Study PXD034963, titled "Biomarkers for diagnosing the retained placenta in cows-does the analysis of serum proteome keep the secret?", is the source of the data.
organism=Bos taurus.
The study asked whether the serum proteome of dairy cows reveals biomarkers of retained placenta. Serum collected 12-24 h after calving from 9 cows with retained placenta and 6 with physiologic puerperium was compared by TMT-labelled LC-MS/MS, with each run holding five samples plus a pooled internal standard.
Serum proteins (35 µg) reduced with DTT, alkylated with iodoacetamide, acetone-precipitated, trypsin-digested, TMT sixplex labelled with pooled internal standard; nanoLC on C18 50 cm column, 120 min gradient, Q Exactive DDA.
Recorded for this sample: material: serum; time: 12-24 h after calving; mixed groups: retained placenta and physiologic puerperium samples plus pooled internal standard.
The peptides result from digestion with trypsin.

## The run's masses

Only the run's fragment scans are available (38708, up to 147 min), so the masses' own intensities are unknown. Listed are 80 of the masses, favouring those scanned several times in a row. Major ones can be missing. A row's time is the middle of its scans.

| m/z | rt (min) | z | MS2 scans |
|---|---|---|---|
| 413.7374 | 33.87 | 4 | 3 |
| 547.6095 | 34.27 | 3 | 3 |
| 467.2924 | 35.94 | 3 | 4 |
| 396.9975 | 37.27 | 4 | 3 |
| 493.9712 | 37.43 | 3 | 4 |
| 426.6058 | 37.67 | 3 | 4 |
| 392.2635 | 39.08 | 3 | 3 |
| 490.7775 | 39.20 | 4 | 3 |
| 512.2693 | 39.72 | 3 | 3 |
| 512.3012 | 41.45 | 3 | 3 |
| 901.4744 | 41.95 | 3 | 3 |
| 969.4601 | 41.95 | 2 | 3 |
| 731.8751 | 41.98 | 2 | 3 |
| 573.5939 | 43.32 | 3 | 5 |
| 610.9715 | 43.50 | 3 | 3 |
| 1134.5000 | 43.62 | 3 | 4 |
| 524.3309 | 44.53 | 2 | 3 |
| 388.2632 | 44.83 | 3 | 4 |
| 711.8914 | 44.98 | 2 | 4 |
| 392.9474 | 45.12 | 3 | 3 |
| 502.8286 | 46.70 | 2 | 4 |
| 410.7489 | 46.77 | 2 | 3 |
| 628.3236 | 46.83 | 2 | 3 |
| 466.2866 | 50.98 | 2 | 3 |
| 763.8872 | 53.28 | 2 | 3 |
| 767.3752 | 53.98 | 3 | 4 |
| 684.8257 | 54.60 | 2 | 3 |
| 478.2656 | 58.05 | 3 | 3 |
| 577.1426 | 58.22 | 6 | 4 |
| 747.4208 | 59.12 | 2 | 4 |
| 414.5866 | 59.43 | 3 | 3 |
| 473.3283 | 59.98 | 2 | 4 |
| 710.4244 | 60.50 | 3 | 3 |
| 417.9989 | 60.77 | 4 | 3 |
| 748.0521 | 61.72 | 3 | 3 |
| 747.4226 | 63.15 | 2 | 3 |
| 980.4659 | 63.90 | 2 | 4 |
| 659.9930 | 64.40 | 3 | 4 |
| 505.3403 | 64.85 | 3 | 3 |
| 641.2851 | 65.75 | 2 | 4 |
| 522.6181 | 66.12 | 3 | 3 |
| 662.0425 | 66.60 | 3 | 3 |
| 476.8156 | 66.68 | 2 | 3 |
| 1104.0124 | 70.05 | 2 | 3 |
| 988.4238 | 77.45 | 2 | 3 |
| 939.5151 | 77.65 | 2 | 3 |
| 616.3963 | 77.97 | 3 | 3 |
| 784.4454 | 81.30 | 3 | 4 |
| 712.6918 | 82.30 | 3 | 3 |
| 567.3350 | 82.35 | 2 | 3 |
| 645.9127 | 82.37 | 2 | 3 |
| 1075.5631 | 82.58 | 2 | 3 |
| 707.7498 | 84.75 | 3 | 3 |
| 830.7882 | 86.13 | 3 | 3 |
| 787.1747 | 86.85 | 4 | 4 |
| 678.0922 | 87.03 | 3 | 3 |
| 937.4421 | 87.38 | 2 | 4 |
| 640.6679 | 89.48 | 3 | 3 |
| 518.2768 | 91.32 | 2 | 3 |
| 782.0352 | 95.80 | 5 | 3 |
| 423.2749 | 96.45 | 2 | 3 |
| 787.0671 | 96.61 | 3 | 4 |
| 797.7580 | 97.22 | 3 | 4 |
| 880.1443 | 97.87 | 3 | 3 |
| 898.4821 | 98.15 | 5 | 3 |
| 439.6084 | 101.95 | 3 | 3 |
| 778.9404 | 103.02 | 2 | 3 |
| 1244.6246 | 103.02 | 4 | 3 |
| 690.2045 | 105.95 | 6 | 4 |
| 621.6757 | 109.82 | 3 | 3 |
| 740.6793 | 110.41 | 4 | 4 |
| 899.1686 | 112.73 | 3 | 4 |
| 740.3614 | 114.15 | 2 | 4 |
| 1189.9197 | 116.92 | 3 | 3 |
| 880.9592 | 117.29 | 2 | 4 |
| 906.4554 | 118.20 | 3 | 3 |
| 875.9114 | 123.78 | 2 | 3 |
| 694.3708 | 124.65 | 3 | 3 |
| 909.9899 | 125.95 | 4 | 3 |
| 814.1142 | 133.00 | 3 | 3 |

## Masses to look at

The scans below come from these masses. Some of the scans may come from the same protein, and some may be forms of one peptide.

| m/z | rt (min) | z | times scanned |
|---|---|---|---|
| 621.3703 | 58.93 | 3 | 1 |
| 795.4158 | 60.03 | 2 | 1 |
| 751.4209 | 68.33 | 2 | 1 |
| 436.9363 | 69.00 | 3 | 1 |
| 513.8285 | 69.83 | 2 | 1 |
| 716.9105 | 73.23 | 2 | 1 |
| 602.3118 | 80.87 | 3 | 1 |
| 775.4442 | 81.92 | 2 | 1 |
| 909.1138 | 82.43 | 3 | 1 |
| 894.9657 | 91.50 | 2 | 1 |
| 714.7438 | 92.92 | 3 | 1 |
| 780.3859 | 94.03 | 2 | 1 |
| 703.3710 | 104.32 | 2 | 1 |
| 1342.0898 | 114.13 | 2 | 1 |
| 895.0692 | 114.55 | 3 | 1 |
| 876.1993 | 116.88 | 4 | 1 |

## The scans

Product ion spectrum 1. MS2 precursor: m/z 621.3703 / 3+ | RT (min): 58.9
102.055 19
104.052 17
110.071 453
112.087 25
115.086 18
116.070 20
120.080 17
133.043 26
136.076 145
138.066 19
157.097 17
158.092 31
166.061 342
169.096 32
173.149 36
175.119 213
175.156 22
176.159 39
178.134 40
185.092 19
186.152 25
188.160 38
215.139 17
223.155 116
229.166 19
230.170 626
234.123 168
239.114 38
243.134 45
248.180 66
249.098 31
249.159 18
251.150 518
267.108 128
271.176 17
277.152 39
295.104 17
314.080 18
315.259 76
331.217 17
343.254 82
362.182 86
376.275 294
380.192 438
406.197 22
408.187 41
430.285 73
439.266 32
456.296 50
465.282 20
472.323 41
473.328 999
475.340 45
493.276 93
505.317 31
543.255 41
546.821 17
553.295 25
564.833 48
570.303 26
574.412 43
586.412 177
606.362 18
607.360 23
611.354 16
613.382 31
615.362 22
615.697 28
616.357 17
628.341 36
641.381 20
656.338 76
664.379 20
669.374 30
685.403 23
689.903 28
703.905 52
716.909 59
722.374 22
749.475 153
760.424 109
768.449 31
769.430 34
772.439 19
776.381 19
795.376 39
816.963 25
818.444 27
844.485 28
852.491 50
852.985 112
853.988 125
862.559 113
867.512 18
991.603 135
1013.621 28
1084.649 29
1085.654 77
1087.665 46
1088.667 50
Putative peptide: [TMT6plex]-ISPTGSYNK[TMT6plex]PALR (90%)
Assignments: imm. R-NH3 = 112.087, imm. Y = 136.076, y1-NH3 = 158.092, y1 = 175.119, intact tag = 230.170, y2-NH3 = 271.176, a1 = 315.259, b1 = 343.254, b2 = 430.285, y4-NH3 = 439.266, y4 = 456.296, prec-H2O³⁺ = 615.362, prec-NH3³⁺ = 615.697, b5 = 685.403, b9²⁺ = 703.905, y11²⁺ = 716.909, y12²⁺ = 760.424, b6 = 772.439, b12²⁺ = 844.485

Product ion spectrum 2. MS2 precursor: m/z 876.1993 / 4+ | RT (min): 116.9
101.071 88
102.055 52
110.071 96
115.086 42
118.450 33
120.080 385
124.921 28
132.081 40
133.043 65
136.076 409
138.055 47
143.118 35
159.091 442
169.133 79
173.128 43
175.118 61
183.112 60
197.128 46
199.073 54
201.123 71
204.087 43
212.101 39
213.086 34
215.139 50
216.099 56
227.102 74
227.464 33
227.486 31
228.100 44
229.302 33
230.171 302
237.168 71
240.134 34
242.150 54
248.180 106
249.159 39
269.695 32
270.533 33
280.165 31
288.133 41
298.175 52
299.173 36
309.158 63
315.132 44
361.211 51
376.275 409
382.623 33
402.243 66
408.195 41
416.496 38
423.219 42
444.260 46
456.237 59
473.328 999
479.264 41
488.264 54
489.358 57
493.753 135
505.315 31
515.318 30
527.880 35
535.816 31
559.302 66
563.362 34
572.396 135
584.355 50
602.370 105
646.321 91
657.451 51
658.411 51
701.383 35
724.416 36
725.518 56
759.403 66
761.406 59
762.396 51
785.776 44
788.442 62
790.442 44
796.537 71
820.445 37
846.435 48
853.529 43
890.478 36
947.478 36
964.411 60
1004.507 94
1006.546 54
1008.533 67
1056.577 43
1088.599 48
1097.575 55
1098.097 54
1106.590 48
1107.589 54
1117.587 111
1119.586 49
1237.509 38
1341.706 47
Putative peptide: [TMT6plex]-MPMGLSTGLIADSQIQASEFWGYWEPK[TMT6plex] as its M+1 isotope (98%)
Assignments: imm. Q = 101.071, imm. E = 102.055, imm. F = 120.080, imm. Y = 136.076, imm. W = 159.091, LS-CO internal = 173.128, LS-H2O internal = 183.112, LS internal = 201.123, SQ internal = 216.099, EP internal = 227.102, intact tag = 230.171, y2²⁺ = 237.168, QI internal = 242.150, b1 = 361.211, y1 = 376.275, y2 = 473.328, y3-H2O = 584.355, y3 = 602.370, b4 = 646.321, b5 = 759.403, y4 = 788.442, b6 = 846.435, b7 = 947.478, b8 = 1004.507, y6 = 1008.533, b9 = 1117.587, y8 = 1341.706

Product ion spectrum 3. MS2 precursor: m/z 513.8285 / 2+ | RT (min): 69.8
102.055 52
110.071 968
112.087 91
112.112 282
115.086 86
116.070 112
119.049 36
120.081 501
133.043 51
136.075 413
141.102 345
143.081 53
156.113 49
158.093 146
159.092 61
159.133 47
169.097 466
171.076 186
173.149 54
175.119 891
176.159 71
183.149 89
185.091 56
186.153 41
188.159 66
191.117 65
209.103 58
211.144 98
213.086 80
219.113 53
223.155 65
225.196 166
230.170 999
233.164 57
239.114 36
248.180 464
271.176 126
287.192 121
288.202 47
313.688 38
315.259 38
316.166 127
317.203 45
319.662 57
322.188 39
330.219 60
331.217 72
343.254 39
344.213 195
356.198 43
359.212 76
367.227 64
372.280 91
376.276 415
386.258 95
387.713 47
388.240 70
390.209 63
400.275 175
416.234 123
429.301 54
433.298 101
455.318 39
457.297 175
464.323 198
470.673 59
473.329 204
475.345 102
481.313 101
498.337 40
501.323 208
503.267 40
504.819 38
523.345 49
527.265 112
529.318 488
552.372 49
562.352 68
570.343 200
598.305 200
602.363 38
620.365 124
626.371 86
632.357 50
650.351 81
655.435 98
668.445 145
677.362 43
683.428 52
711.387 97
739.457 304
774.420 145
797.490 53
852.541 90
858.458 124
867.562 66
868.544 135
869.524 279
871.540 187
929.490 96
Putative peptide: [TMT6plex]-EGLPLIR (98%)
Assignments: imm. E = 102.055, imm. R-NH3 = 112.087, y1-NH3 = 158.093, y1 = 175.119, intact tag = 230.170, y2-NH3 = 271.176, y2 = 288.202, a1 = 331.217, b1 = 359.212, a2 = 388.240, b2 = 416.234, y4-NH3 = 481.313, y4 = 498.337, a3 = 501.323, prec-H2O²⁺ = 504.819, b3 = 529.318, b4 = 626.371, y6 = 668.445, b5 = 739.457, b6 = 852.541

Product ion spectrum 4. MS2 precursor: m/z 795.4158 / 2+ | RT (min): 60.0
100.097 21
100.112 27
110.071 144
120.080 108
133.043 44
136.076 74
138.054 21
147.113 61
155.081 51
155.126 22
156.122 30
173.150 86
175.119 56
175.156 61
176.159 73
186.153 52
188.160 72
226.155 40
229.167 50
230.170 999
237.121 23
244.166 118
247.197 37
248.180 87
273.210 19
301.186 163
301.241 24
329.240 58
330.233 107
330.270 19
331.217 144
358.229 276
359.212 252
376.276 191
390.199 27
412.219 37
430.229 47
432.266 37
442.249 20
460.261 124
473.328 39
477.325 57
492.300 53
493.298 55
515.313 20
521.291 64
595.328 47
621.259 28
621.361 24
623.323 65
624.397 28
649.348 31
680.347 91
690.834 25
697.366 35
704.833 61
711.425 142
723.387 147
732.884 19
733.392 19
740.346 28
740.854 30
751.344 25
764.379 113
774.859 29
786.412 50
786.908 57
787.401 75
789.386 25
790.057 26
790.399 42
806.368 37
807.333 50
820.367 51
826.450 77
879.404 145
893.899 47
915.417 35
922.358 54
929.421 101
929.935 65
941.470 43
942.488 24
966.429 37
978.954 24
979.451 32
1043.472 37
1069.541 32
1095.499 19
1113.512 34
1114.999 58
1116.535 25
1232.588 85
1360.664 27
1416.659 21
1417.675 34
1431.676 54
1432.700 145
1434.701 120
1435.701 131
Putative peptide: [TMT6plex]-QYQDDSFTK[TMT6plex] (99%)
Assignments: imm. F = 120.080, imm. Y = 136.076, intact tag = 230.170, a1 = 330.233, b1 = 358.229, y1 = 376.276, y2 = 477.325, a2 = 493.298, b2 = 521.291, a3 = 621.361, y3 = 624.397, b3 = 649.348, y4 = 711.425, b4 = 764.379, prec-H2O²⁺ = 786.412, prec-NH3²⁺ = 786.908, y5 = 826.450, b5 = 879.404, y6 = 941.470, b6 = 966.429, y7 = 1069.541, b7-H2O = 1095.499, b7 = 1113.512, y8 = 1232.588

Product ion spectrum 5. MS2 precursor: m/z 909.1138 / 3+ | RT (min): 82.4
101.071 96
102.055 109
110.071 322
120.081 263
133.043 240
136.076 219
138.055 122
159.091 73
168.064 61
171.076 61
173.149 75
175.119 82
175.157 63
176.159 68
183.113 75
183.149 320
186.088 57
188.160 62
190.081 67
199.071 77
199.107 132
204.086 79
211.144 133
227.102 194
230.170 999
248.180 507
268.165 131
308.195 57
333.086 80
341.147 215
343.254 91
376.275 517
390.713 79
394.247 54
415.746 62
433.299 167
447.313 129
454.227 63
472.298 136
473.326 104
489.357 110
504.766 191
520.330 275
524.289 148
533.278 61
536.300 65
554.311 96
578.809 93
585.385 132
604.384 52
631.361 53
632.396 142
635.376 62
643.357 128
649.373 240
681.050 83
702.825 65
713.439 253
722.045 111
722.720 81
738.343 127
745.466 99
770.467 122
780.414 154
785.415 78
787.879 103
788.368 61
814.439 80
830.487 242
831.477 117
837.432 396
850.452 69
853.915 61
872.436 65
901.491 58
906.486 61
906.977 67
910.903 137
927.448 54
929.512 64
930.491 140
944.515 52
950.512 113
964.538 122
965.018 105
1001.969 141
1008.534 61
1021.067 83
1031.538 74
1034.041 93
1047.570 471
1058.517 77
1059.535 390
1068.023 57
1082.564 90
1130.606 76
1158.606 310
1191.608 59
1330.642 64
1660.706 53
Putative peptide: [TMT6plex]-LELQGC[Carbamidomethyl]EVN[Deamidated]GC[Carbamidomethyl]STPLGMESGK[TMT6plex] (90%)
Assignments: imm. Q = 101.071, imm. E = 102.055, imm. C(cam) = 133.043, intact tag = 230.170, PLG internal = 268.165, N[Deamidated]GC[Carbamidomethyl] internal = 333.086, b1 = 343.254, y1 = 376.275, y5²⁺ = 390.713, y2 = 433.299, b2 = 472.298, y3 = 520.330, y8²⁺ = 524.289, b3 = 585.385, y4-H2O = 631.361, y4 = 649.373, b4 = 713.439, b5 = 770.467, y5 = 780.414, y6 = 837.432, b6 = 930.491, y7 = 950.512, a7 = 1031.538, y8 = 1047.570, b7 = 1059.535, y9-H2O = 1130.606, b8 = 1158.606, b10 = 1330.642

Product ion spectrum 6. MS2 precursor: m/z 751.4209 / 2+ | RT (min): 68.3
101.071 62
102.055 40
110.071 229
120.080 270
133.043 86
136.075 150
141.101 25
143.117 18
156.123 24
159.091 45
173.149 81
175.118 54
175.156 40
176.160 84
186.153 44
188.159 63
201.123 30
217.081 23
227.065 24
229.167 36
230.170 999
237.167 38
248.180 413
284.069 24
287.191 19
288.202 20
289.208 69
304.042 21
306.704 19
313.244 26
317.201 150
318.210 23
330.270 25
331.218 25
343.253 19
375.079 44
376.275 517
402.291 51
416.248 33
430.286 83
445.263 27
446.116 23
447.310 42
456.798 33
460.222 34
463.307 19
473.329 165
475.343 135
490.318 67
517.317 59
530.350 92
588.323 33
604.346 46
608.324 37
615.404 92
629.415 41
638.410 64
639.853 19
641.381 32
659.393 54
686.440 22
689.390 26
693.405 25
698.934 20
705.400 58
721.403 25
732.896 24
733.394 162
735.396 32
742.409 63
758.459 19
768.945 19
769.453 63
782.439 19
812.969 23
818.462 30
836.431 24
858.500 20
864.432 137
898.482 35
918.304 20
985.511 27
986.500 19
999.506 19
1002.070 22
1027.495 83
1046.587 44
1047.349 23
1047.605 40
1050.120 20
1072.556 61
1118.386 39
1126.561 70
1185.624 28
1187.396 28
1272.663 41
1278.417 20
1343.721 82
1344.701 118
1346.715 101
Putative peptide: [TMT6plex]-SLSSEMYVK[TMT6plex] (99%)
Assignments: imm. E = 102.055, imm. Y = 136.075, intact tag = 230.170, a1 = 289.208, b1 = 317.201, y1 = 376.275, a2 = 402.291, b2 = 430.286, y2 = 475.343, b3 = 517.317, b4 = 604.346, y3 = 638.410, a5 = 705.400, b5 = 733.394, prec-H2O²⁺ = 742.409, y4 = 769.453, a6 = 836.431, b6 = 864.432, y5 = 898.482, y6 = 985.511, a7 = 999.506, b7 = 1027.495, y7 = 1072.556, b8 = 1126.561, y8 = 1185.624

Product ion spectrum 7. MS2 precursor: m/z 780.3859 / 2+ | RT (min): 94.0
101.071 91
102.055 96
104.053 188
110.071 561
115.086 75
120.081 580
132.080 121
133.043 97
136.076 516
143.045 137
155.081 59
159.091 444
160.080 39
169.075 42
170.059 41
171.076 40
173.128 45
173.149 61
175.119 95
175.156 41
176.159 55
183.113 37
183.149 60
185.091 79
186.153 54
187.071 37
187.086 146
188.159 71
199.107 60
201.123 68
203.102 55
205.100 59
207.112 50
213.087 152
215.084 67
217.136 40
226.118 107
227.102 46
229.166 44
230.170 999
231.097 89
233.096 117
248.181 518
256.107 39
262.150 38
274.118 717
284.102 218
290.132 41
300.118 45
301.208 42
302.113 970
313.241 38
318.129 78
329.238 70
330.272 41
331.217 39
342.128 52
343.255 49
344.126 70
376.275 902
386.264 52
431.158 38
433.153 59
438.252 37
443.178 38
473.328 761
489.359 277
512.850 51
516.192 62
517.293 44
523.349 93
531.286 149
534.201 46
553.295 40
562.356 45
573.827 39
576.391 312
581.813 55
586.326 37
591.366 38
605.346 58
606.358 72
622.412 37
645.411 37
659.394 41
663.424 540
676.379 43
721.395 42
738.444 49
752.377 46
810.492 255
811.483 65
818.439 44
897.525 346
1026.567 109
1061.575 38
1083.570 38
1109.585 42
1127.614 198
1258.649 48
Putative peptide: DWMTESFSSLK[TMT6plex] (99%)
Assignments: imm. E = 102.055, imm. M = 104.053, imm. F = 120.081, imm. W = 159.091, SL-CO internal = 173.128, SL-H2O internal = 183.113, SL internal = 201.123, TE-CO internal = 203.102, MT-CO internal = 205.100, TE-H2O internal = 213.087, MT-H2O internal = 215.084, intact tag = 230.170, TE internal = 231.097, MT internal = 233.096, a2 = 274.118, b2-H2O = 284.102, WM-CO internal = 290.132, b2 = 302.113, WM internal = 318.129, y1 = 376.275, b3 = 433.153, y2 = 489.359, b4-H2O = 516.192, b4 = 534.201, y3 = 576.391, y4-H2O = 645.411, y4 = 663.424, y5 = 810.492, y6 = 897.525, y7 = 1026.567, y8 = 1127.614, y9 = 1258.649

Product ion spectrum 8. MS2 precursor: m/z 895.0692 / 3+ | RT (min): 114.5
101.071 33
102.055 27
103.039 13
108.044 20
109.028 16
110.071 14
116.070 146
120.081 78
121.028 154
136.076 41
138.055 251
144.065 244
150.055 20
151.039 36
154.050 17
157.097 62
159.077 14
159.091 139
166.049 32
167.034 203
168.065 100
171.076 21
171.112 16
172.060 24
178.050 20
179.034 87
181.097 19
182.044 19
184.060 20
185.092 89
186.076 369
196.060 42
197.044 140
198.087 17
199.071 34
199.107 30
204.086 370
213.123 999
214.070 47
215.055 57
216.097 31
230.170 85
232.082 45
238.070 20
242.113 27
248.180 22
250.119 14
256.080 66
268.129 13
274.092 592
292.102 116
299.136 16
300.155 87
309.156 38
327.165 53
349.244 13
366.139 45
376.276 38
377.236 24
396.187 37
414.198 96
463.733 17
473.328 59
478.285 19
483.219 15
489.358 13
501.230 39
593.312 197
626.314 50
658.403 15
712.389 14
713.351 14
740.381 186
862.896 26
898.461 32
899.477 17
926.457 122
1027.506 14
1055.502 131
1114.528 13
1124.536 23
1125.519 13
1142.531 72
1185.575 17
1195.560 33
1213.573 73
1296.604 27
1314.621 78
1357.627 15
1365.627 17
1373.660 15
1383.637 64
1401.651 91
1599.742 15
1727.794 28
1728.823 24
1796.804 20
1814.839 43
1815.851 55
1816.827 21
Putative peptide: unidentified

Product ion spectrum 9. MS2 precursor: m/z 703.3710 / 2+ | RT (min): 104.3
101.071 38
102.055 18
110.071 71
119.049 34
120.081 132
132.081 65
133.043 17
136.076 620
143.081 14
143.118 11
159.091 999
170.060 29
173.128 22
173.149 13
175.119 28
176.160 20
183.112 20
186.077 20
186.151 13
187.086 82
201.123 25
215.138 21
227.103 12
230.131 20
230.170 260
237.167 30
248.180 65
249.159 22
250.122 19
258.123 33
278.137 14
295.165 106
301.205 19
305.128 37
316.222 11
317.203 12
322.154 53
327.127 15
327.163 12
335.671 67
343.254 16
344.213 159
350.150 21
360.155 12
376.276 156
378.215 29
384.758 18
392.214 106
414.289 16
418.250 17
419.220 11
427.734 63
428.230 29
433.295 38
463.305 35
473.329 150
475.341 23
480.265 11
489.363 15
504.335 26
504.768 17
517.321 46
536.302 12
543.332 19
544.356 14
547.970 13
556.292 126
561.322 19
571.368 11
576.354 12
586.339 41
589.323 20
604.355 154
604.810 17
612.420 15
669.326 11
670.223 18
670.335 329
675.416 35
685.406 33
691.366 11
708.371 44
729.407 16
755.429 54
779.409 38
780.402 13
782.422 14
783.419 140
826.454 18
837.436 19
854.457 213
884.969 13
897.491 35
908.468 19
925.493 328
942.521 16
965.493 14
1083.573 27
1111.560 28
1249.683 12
Putative peptide: [TMT6plex]-NPDNIAAWYL (99%)
Assignments: imm. Y = 136.076, AA internal = 143.081, imm. W = 159.091, intact tag = 230.170, AW internal = 258.123, y2 = 295.165, a1 = 316.222, WY-CO internal = 322.154, PDN internal = 327.127, b1 = 344.213, WY internal = 350.150, b3 = 556.292, b4 = 670.335, a5 = 755.429, b5 = 783.419, b6-NH3 = 837.436, b6 = 854.457, b7-NH3 = 908.468, b7 = 925.493

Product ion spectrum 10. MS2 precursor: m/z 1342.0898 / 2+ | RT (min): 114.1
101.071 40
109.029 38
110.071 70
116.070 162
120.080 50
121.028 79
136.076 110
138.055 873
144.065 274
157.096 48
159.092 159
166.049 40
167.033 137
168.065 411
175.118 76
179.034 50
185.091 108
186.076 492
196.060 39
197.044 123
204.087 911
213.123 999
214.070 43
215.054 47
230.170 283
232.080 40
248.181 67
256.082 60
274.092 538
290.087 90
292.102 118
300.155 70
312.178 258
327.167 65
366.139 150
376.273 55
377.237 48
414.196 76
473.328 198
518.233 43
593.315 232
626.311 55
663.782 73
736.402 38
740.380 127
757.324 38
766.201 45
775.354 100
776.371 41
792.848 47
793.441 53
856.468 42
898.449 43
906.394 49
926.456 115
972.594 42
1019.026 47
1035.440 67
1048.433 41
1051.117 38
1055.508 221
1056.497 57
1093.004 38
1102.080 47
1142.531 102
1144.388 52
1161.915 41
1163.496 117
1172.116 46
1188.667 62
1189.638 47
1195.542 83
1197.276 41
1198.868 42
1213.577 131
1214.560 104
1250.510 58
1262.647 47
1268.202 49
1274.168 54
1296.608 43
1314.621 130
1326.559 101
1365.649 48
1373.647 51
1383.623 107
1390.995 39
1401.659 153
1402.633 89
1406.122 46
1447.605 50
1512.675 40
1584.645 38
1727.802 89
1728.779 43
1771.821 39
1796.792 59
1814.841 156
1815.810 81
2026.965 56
Putative peptide: [TMT6plex]-FTDFWESATSPTQSPP plus O-linked sugar of composition HexNAc1Hex1NeuAc1 (+656.228 Da), site not determined (90%)
Assignments: imm. Q = 101.071, y1 = 116.070, imm. F = 120.080, HexNAc fragment = 138.055, HexNAc fragment = 144.065, SP-CO internal = 157.096, imm. W = 159.092, HexNAc-2H2O = 168.065, SP internal = 185.091, HexNAc-H2O = 186.076, HexNAc = 204.087, y2 = 213.123, intact tag = 230.170, NeuAc-H2O = 274.092, NeuAc = 292.102, y3 = 300.155, PTQ internal = 327.167, HexHexNAc = 366.139, b1 = 377.237, SPTQ internal = 414.196, b3 = 593.315, y6 = 626.311, b4 = 740.380, b5 = 926.456, b6 = 1055.508, b7 = 1142.531, b8-H2O = 1195.542, b8 = 1213.577, b9-H2O = 1296.608, b9 = 1314.621, a10 = 1373.647, b10-H2O = 1383.623, b10 = 1401.659, b13 = 1727.802, b14 = 1814.841, Y0 = 2026.965

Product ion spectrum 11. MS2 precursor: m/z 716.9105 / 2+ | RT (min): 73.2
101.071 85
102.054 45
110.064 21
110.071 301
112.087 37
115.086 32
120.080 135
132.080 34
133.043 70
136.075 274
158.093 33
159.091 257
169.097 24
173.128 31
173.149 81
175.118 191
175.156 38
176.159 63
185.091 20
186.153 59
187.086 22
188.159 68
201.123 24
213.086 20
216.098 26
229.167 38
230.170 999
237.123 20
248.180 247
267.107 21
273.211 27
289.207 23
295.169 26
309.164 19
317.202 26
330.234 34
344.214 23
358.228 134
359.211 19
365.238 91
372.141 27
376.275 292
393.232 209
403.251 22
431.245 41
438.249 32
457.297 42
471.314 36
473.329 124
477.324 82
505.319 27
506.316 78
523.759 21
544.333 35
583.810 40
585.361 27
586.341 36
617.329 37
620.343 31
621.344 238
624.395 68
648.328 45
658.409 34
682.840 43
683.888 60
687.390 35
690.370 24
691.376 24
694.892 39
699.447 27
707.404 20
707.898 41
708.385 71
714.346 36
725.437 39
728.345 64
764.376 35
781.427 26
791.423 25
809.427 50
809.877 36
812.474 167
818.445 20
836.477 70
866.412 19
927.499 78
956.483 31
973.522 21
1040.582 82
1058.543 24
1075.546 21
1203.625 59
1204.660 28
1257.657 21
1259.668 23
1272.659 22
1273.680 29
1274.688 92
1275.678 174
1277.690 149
Putative peptide: [TMT6plex]-YLDSTFTK[TMT6plex] (99%)
Assignments: imm. F = 120.080, imm. Y = 136.075, intact tag = 230.170, a1 = 365.238, y1 = 376.275, b1 = 393.232, y2 = 477.324, b2 = 506.316, b3 = 621.344, y3 = 624.395, b4-H2O = 690.370, prec-H2O²⁺ = 707.898, b4 = 708.385, y4 = 725.437, a5 = 781.427, b5-H2O = 791.423, b5 = 809.427, y5 = 812.474, y6 = 927.499, b6 = 956.483, y7 = 1040.582

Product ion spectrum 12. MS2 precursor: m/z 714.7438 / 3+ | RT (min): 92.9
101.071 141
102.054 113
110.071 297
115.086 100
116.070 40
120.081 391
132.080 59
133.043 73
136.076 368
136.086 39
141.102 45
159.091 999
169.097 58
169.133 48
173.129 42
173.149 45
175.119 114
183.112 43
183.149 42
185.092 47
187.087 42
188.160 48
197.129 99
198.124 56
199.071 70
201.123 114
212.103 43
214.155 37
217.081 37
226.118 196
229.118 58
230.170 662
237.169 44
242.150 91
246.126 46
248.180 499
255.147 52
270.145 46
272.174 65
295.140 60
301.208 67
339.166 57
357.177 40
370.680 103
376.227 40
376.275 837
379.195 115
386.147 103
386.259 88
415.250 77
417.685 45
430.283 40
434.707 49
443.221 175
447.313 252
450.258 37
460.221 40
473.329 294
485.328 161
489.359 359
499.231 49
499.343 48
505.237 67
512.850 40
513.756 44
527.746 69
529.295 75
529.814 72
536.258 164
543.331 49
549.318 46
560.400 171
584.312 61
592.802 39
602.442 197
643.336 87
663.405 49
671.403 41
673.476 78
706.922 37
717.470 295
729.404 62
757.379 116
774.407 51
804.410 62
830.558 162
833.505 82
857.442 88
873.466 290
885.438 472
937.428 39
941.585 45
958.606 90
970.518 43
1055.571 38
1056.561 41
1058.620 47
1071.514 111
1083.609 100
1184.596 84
Putative peptide: [TMT6plex]-ANNNNQWLQIDLLK[TMT6plex] (99%)
Assignments: imm. Q = 101.071, imm. W = 159.091, intact tag = 230.170, b1 = 301.208, QID internal = 357.177, y1 = 376.275, b2 = 415.250, y2 = 489.359, b3 = 529.295, y3 = 602.442, b4 = 643.336, y4 = 717.470, b5 = 757.379, y5 = 830.558, a6 = 857.442, b6 = 885.438, y6-NH3 = 941.585, y6 = 958.606, b7 = 1071.514, b8 = 1184.596
Apparently also in the isolation window: [TMT6plex]-GVVWSDPLPQC[Carbamidomethyl]IIAK[TMT6plex] (3+, m/z 714.41): b2 = 386.259, y2 = 447.313, b3 = 485.328, y3 = 560.400, b4 = 671.403, y4 = 673.476, b6 = 873.466, b7 = 970.518, y7 = 1058.620, b8 = 1083.609

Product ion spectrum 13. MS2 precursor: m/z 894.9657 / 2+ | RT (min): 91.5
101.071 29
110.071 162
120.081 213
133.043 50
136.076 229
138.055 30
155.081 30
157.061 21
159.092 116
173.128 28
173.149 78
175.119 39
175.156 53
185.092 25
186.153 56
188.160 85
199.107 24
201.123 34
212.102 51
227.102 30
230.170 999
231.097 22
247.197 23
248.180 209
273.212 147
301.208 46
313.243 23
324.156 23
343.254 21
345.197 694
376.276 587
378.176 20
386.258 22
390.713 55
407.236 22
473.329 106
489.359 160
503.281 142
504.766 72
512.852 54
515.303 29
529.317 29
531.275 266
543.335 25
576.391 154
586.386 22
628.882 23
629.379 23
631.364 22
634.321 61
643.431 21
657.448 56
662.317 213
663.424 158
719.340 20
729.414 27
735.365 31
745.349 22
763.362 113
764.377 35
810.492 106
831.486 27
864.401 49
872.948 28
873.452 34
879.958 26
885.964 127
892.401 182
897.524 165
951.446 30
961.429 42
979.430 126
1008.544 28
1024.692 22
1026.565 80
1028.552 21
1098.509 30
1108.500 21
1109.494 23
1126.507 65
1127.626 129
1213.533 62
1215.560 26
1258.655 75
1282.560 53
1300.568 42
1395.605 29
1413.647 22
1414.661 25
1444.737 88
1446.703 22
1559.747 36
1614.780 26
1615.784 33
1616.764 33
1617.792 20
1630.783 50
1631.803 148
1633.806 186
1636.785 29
Relative to scan 7, this peptide measures about 229.16 Da heavier. The peaks in common include scan 7's y1, y2, y3, y4, y5, y6, y7 and y9. Shifted by that mass: scan 7's b2 to 531.275, b3 to 662.317, b4 to 763.362.
Putative peptide: [TMT6plex]-DWMTESFSSLK[TMT6plex] (99%)
Assignments: imm. F = 120.081, imm. W = 159.092, SL-CO internal = 173.128, SL internal = 201.123, intact tag = 230.170, TE internal = 231.097, b1 = 345.197, y1 = 376.276, y2 = 489.359, a2 = 503.281, b2 = 531.275, y3 = 576.391, a3 = 634.321, b3 = 662.317, y4 = 663.424, a4 = 735.365, b4-H2O = 745.349, b4 = 763.362, y5 = 810.492, prec-H2O²⁺ = 885.964, b5 = 892.401, y6 = 897.524, a6 = 951.446, b6-H2O = 961.429, b6 = 979.430, y7 = 1026.565, a7 = 1098.509, b7-H2O = 1108.500, b7-H2O isotope = 1109.494, b7 = 1126.507, b8 = 1213.533, y9 = 1258.655, b9-H2O = 1282.560, b9 = 1300.568, b10 = 1413.647, b10 isotope = 1414.661, y10 = 1444.737

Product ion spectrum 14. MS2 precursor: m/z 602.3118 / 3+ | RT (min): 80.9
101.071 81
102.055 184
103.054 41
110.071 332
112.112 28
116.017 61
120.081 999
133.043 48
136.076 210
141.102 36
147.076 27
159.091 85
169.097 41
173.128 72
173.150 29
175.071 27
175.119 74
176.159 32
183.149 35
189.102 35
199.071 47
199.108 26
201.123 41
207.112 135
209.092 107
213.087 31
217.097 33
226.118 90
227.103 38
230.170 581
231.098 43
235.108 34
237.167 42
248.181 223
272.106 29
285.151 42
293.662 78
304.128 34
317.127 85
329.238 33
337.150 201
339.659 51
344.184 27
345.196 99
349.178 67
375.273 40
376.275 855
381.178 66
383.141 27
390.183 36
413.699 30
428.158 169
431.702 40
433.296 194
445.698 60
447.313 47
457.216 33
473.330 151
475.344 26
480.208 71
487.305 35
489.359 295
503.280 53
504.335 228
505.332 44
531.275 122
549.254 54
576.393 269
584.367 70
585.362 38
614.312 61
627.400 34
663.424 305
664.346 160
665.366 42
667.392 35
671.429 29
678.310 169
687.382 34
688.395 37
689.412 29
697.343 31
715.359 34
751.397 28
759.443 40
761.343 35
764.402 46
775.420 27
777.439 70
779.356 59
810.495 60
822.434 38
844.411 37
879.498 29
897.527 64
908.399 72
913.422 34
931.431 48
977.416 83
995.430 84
Relative to scan 13, this peptide measures about 16.00 Da heavier. The peaks in common include that scan's b1, b2, y1, y2, y3, y4, y5 and y6. Shifted by that mass: scan 13's b3 to 678.310, b4 to 779.356, b5 to 908.399, b6 to 995.430.
Putative peptide: [TMT6plex]-DWM[Oxidation]TESFSSLK[TMT6plex] (99%)
Assignments: imm. E = 102.055, imm. F = 120.081, imm. W = 159.091, intact tag = 230.170, b1 = 345.196, y1 = 376.275, y2 = 489.359, a2 = 503.280, b2 = 531.275, y3 = 576.393, b3-CH4SO = 614.312, y4 = 663.424, b3 = 678.310, b4-CH4SO = 715.359, b4-H2O = 761.343, b4 = 779.356, y5 = 810.495, y6 = 897.527, b5 = 908.399, b6-CH4SO = 931.431, b6-H2O = 977.416, b6 = 995.430

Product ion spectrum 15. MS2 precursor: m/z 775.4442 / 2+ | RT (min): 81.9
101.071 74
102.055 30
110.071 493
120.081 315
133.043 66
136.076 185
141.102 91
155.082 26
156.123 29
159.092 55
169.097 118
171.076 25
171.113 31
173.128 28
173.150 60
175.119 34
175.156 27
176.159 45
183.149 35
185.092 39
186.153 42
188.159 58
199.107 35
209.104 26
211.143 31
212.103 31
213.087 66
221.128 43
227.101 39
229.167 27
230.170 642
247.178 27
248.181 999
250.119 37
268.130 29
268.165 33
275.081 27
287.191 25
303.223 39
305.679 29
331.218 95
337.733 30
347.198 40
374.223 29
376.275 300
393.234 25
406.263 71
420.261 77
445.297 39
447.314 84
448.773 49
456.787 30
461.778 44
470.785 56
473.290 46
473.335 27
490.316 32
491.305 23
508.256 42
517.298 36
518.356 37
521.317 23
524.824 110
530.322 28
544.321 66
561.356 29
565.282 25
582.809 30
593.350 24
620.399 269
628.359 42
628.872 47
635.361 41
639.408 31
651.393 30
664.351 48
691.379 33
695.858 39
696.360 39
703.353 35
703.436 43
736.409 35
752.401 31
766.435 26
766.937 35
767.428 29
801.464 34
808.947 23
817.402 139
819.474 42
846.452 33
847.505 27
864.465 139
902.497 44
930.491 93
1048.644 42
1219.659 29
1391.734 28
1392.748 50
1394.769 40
Putative peptide: [TMT6plex]-TWGENIPFK[TMT6plex] (99%)
Assignments: imm. E = 102.055, imm. F = 120.081, imm. W = 159.092, intact tag = 230.170, a1 = 303.223, b1 = 331.218, y1 = 376.275, b2 = 517.298, y3 = 620.399, b4 = 703.353, prec-H2O²⁺ = 766.435, prec-NH3²⁺ = 766.937, b5 = 817.402, a6 = 902.497, b6 = 930.491, y8 = 1219.659

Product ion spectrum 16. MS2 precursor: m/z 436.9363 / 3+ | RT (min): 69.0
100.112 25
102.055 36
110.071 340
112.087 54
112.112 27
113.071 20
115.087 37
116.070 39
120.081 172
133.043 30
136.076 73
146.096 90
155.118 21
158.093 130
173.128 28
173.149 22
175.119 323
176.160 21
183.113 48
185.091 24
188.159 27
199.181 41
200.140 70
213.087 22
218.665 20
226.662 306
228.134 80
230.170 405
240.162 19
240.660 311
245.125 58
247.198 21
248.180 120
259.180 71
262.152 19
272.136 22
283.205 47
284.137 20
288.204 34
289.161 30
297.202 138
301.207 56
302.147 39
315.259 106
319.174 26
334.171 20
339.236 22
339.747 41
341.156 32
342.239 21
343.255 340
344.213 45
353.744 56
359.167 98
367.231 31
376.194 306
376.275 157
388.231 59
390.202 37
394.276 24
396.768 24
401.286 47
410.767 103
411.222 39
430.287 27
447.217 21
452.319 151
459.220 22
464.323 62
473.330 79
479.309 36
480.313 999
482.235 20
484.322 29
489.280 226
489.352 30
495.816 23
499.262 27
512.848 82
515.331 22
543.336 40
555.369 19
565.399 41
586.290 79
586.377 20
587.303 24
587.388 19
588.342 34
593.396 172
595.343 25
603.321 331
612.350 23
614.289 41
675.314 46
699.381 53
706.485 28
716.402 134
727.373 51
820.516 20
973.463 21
Putative peptide: [TMT6plex]-LHLLNLGGSR (99%)
Assignments: imm. H = 110.071, imm. R-NH3 = 112.087, y1-NH3 = 158.093, y1 = 175.119, LN-CO internal = 200.140, LN internal = 228.134, intact tag = 230.170, b2²⁺ = 240.660, y2-NH3 = 245.125, y2 = 262.152, b3²⁺ = 297.202, y3-NH3 = 302.147, a1 = 315.259, y3 = 319.174, b1 = 343.255, b4²⁺ = 353.744, y4-NH3 = 359.167, y4 = 376.194, b5²⁺ = 410.767, a2 = 452.319, b2 = 480.313, y5 = 489.280, b7²⁺ = 495.816, b8-H2O²⁺ = 515.331, a3 = 565.399, y6-NH3 = 586.290, b3 = 593.396, y6 = 603.321, y7-NH3 = 699.381, b4 = 706.485, y7 = 716.402, b5 = 820.516

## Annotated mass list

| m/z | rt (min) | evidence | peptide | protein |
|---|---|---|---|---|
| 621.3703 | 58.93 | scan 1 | [TMT6plex]-ISPTGSYNK[TMT6plex]PALR | F5 |
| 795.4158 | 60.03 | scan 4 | [TMT6plex]-QYQDDSFTK[TMT6plex] | F5 |
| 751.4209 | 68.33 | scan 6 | [TMT6plex]-SLSSEMYVK[TMT6plex] | F5 |
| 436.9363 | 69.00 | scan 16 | [TMT6plex]-LHLLNLGGSR | F5 |
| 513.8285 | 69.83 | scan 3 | [TMT6plex]-EGLPLIR | F5 |
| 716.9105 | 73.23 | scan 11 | [TMT6plex]-YLDSTFTK[TMT6plex] | F5 |
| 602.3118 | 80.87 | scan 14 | [TMT6plex]-DWM[Oxidation]TESFSSLK[TMT6plex] | APOC3 |
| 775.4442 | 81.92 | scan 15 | [TMT6plex]-TWGENIPFK[TMT6plex] | F5 |
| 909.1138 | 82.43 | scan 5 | [TMT6plex]-LELQGC[Carbamidomethyl]EVN[Deamidated]GC[Carbamidomethyl]STPLGMESGK[TMT6plex] | F5 |
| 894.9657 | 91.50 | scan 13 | [TMT6plex]-DWMTESFSSLK[TMT6plex] | APOC3 |
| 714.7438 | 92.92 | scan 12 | [TMT6plex]-ANNNNQWLQIDLLK[TMT6plex] | F5 |
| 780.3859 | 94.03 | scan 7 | DWMTESFSSLK[TMT6plex] | APOC3 |
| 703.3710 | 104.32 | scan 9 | [TMT6plex]-NPDNIAAWYL | F5 |
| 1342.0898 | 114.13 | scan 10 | [TMT6plex]-FTDFWESATSPTQSPP and O-linked sugar of composition HexNAc1Hex1NeuAc1 (+656.228 Da), position not fixed by the fragments | APOC3 |
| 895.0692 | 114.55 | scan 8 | not assigned | - |
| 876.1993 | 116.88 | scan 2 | [TMT6plex]-MPMGLSTGLIADSQIQASEFWGYWEPK[TMT6plex] as its M+1 isotope | F5 |

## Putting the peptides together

- Scans 1, 2, 3, 4, 5, 6, 9, 11, 12, 15 and 16: 11 peptides of Coagulation factor V (F5, Q28107). These scans cover residues 398-406, 968-976, 1009-1015, 1554-1563, 1610-1617, 1815-1824, 1896-1922, 2030-2063, 2103-2116 and 2130-2138 of its 2211 residues.
- Scans 7, 10, 13 and 14: 2 peptides of Apolipoprotein C-III (APOC3, P19035). These scans cover residues 61-71 and 81-96 of its 96 residues.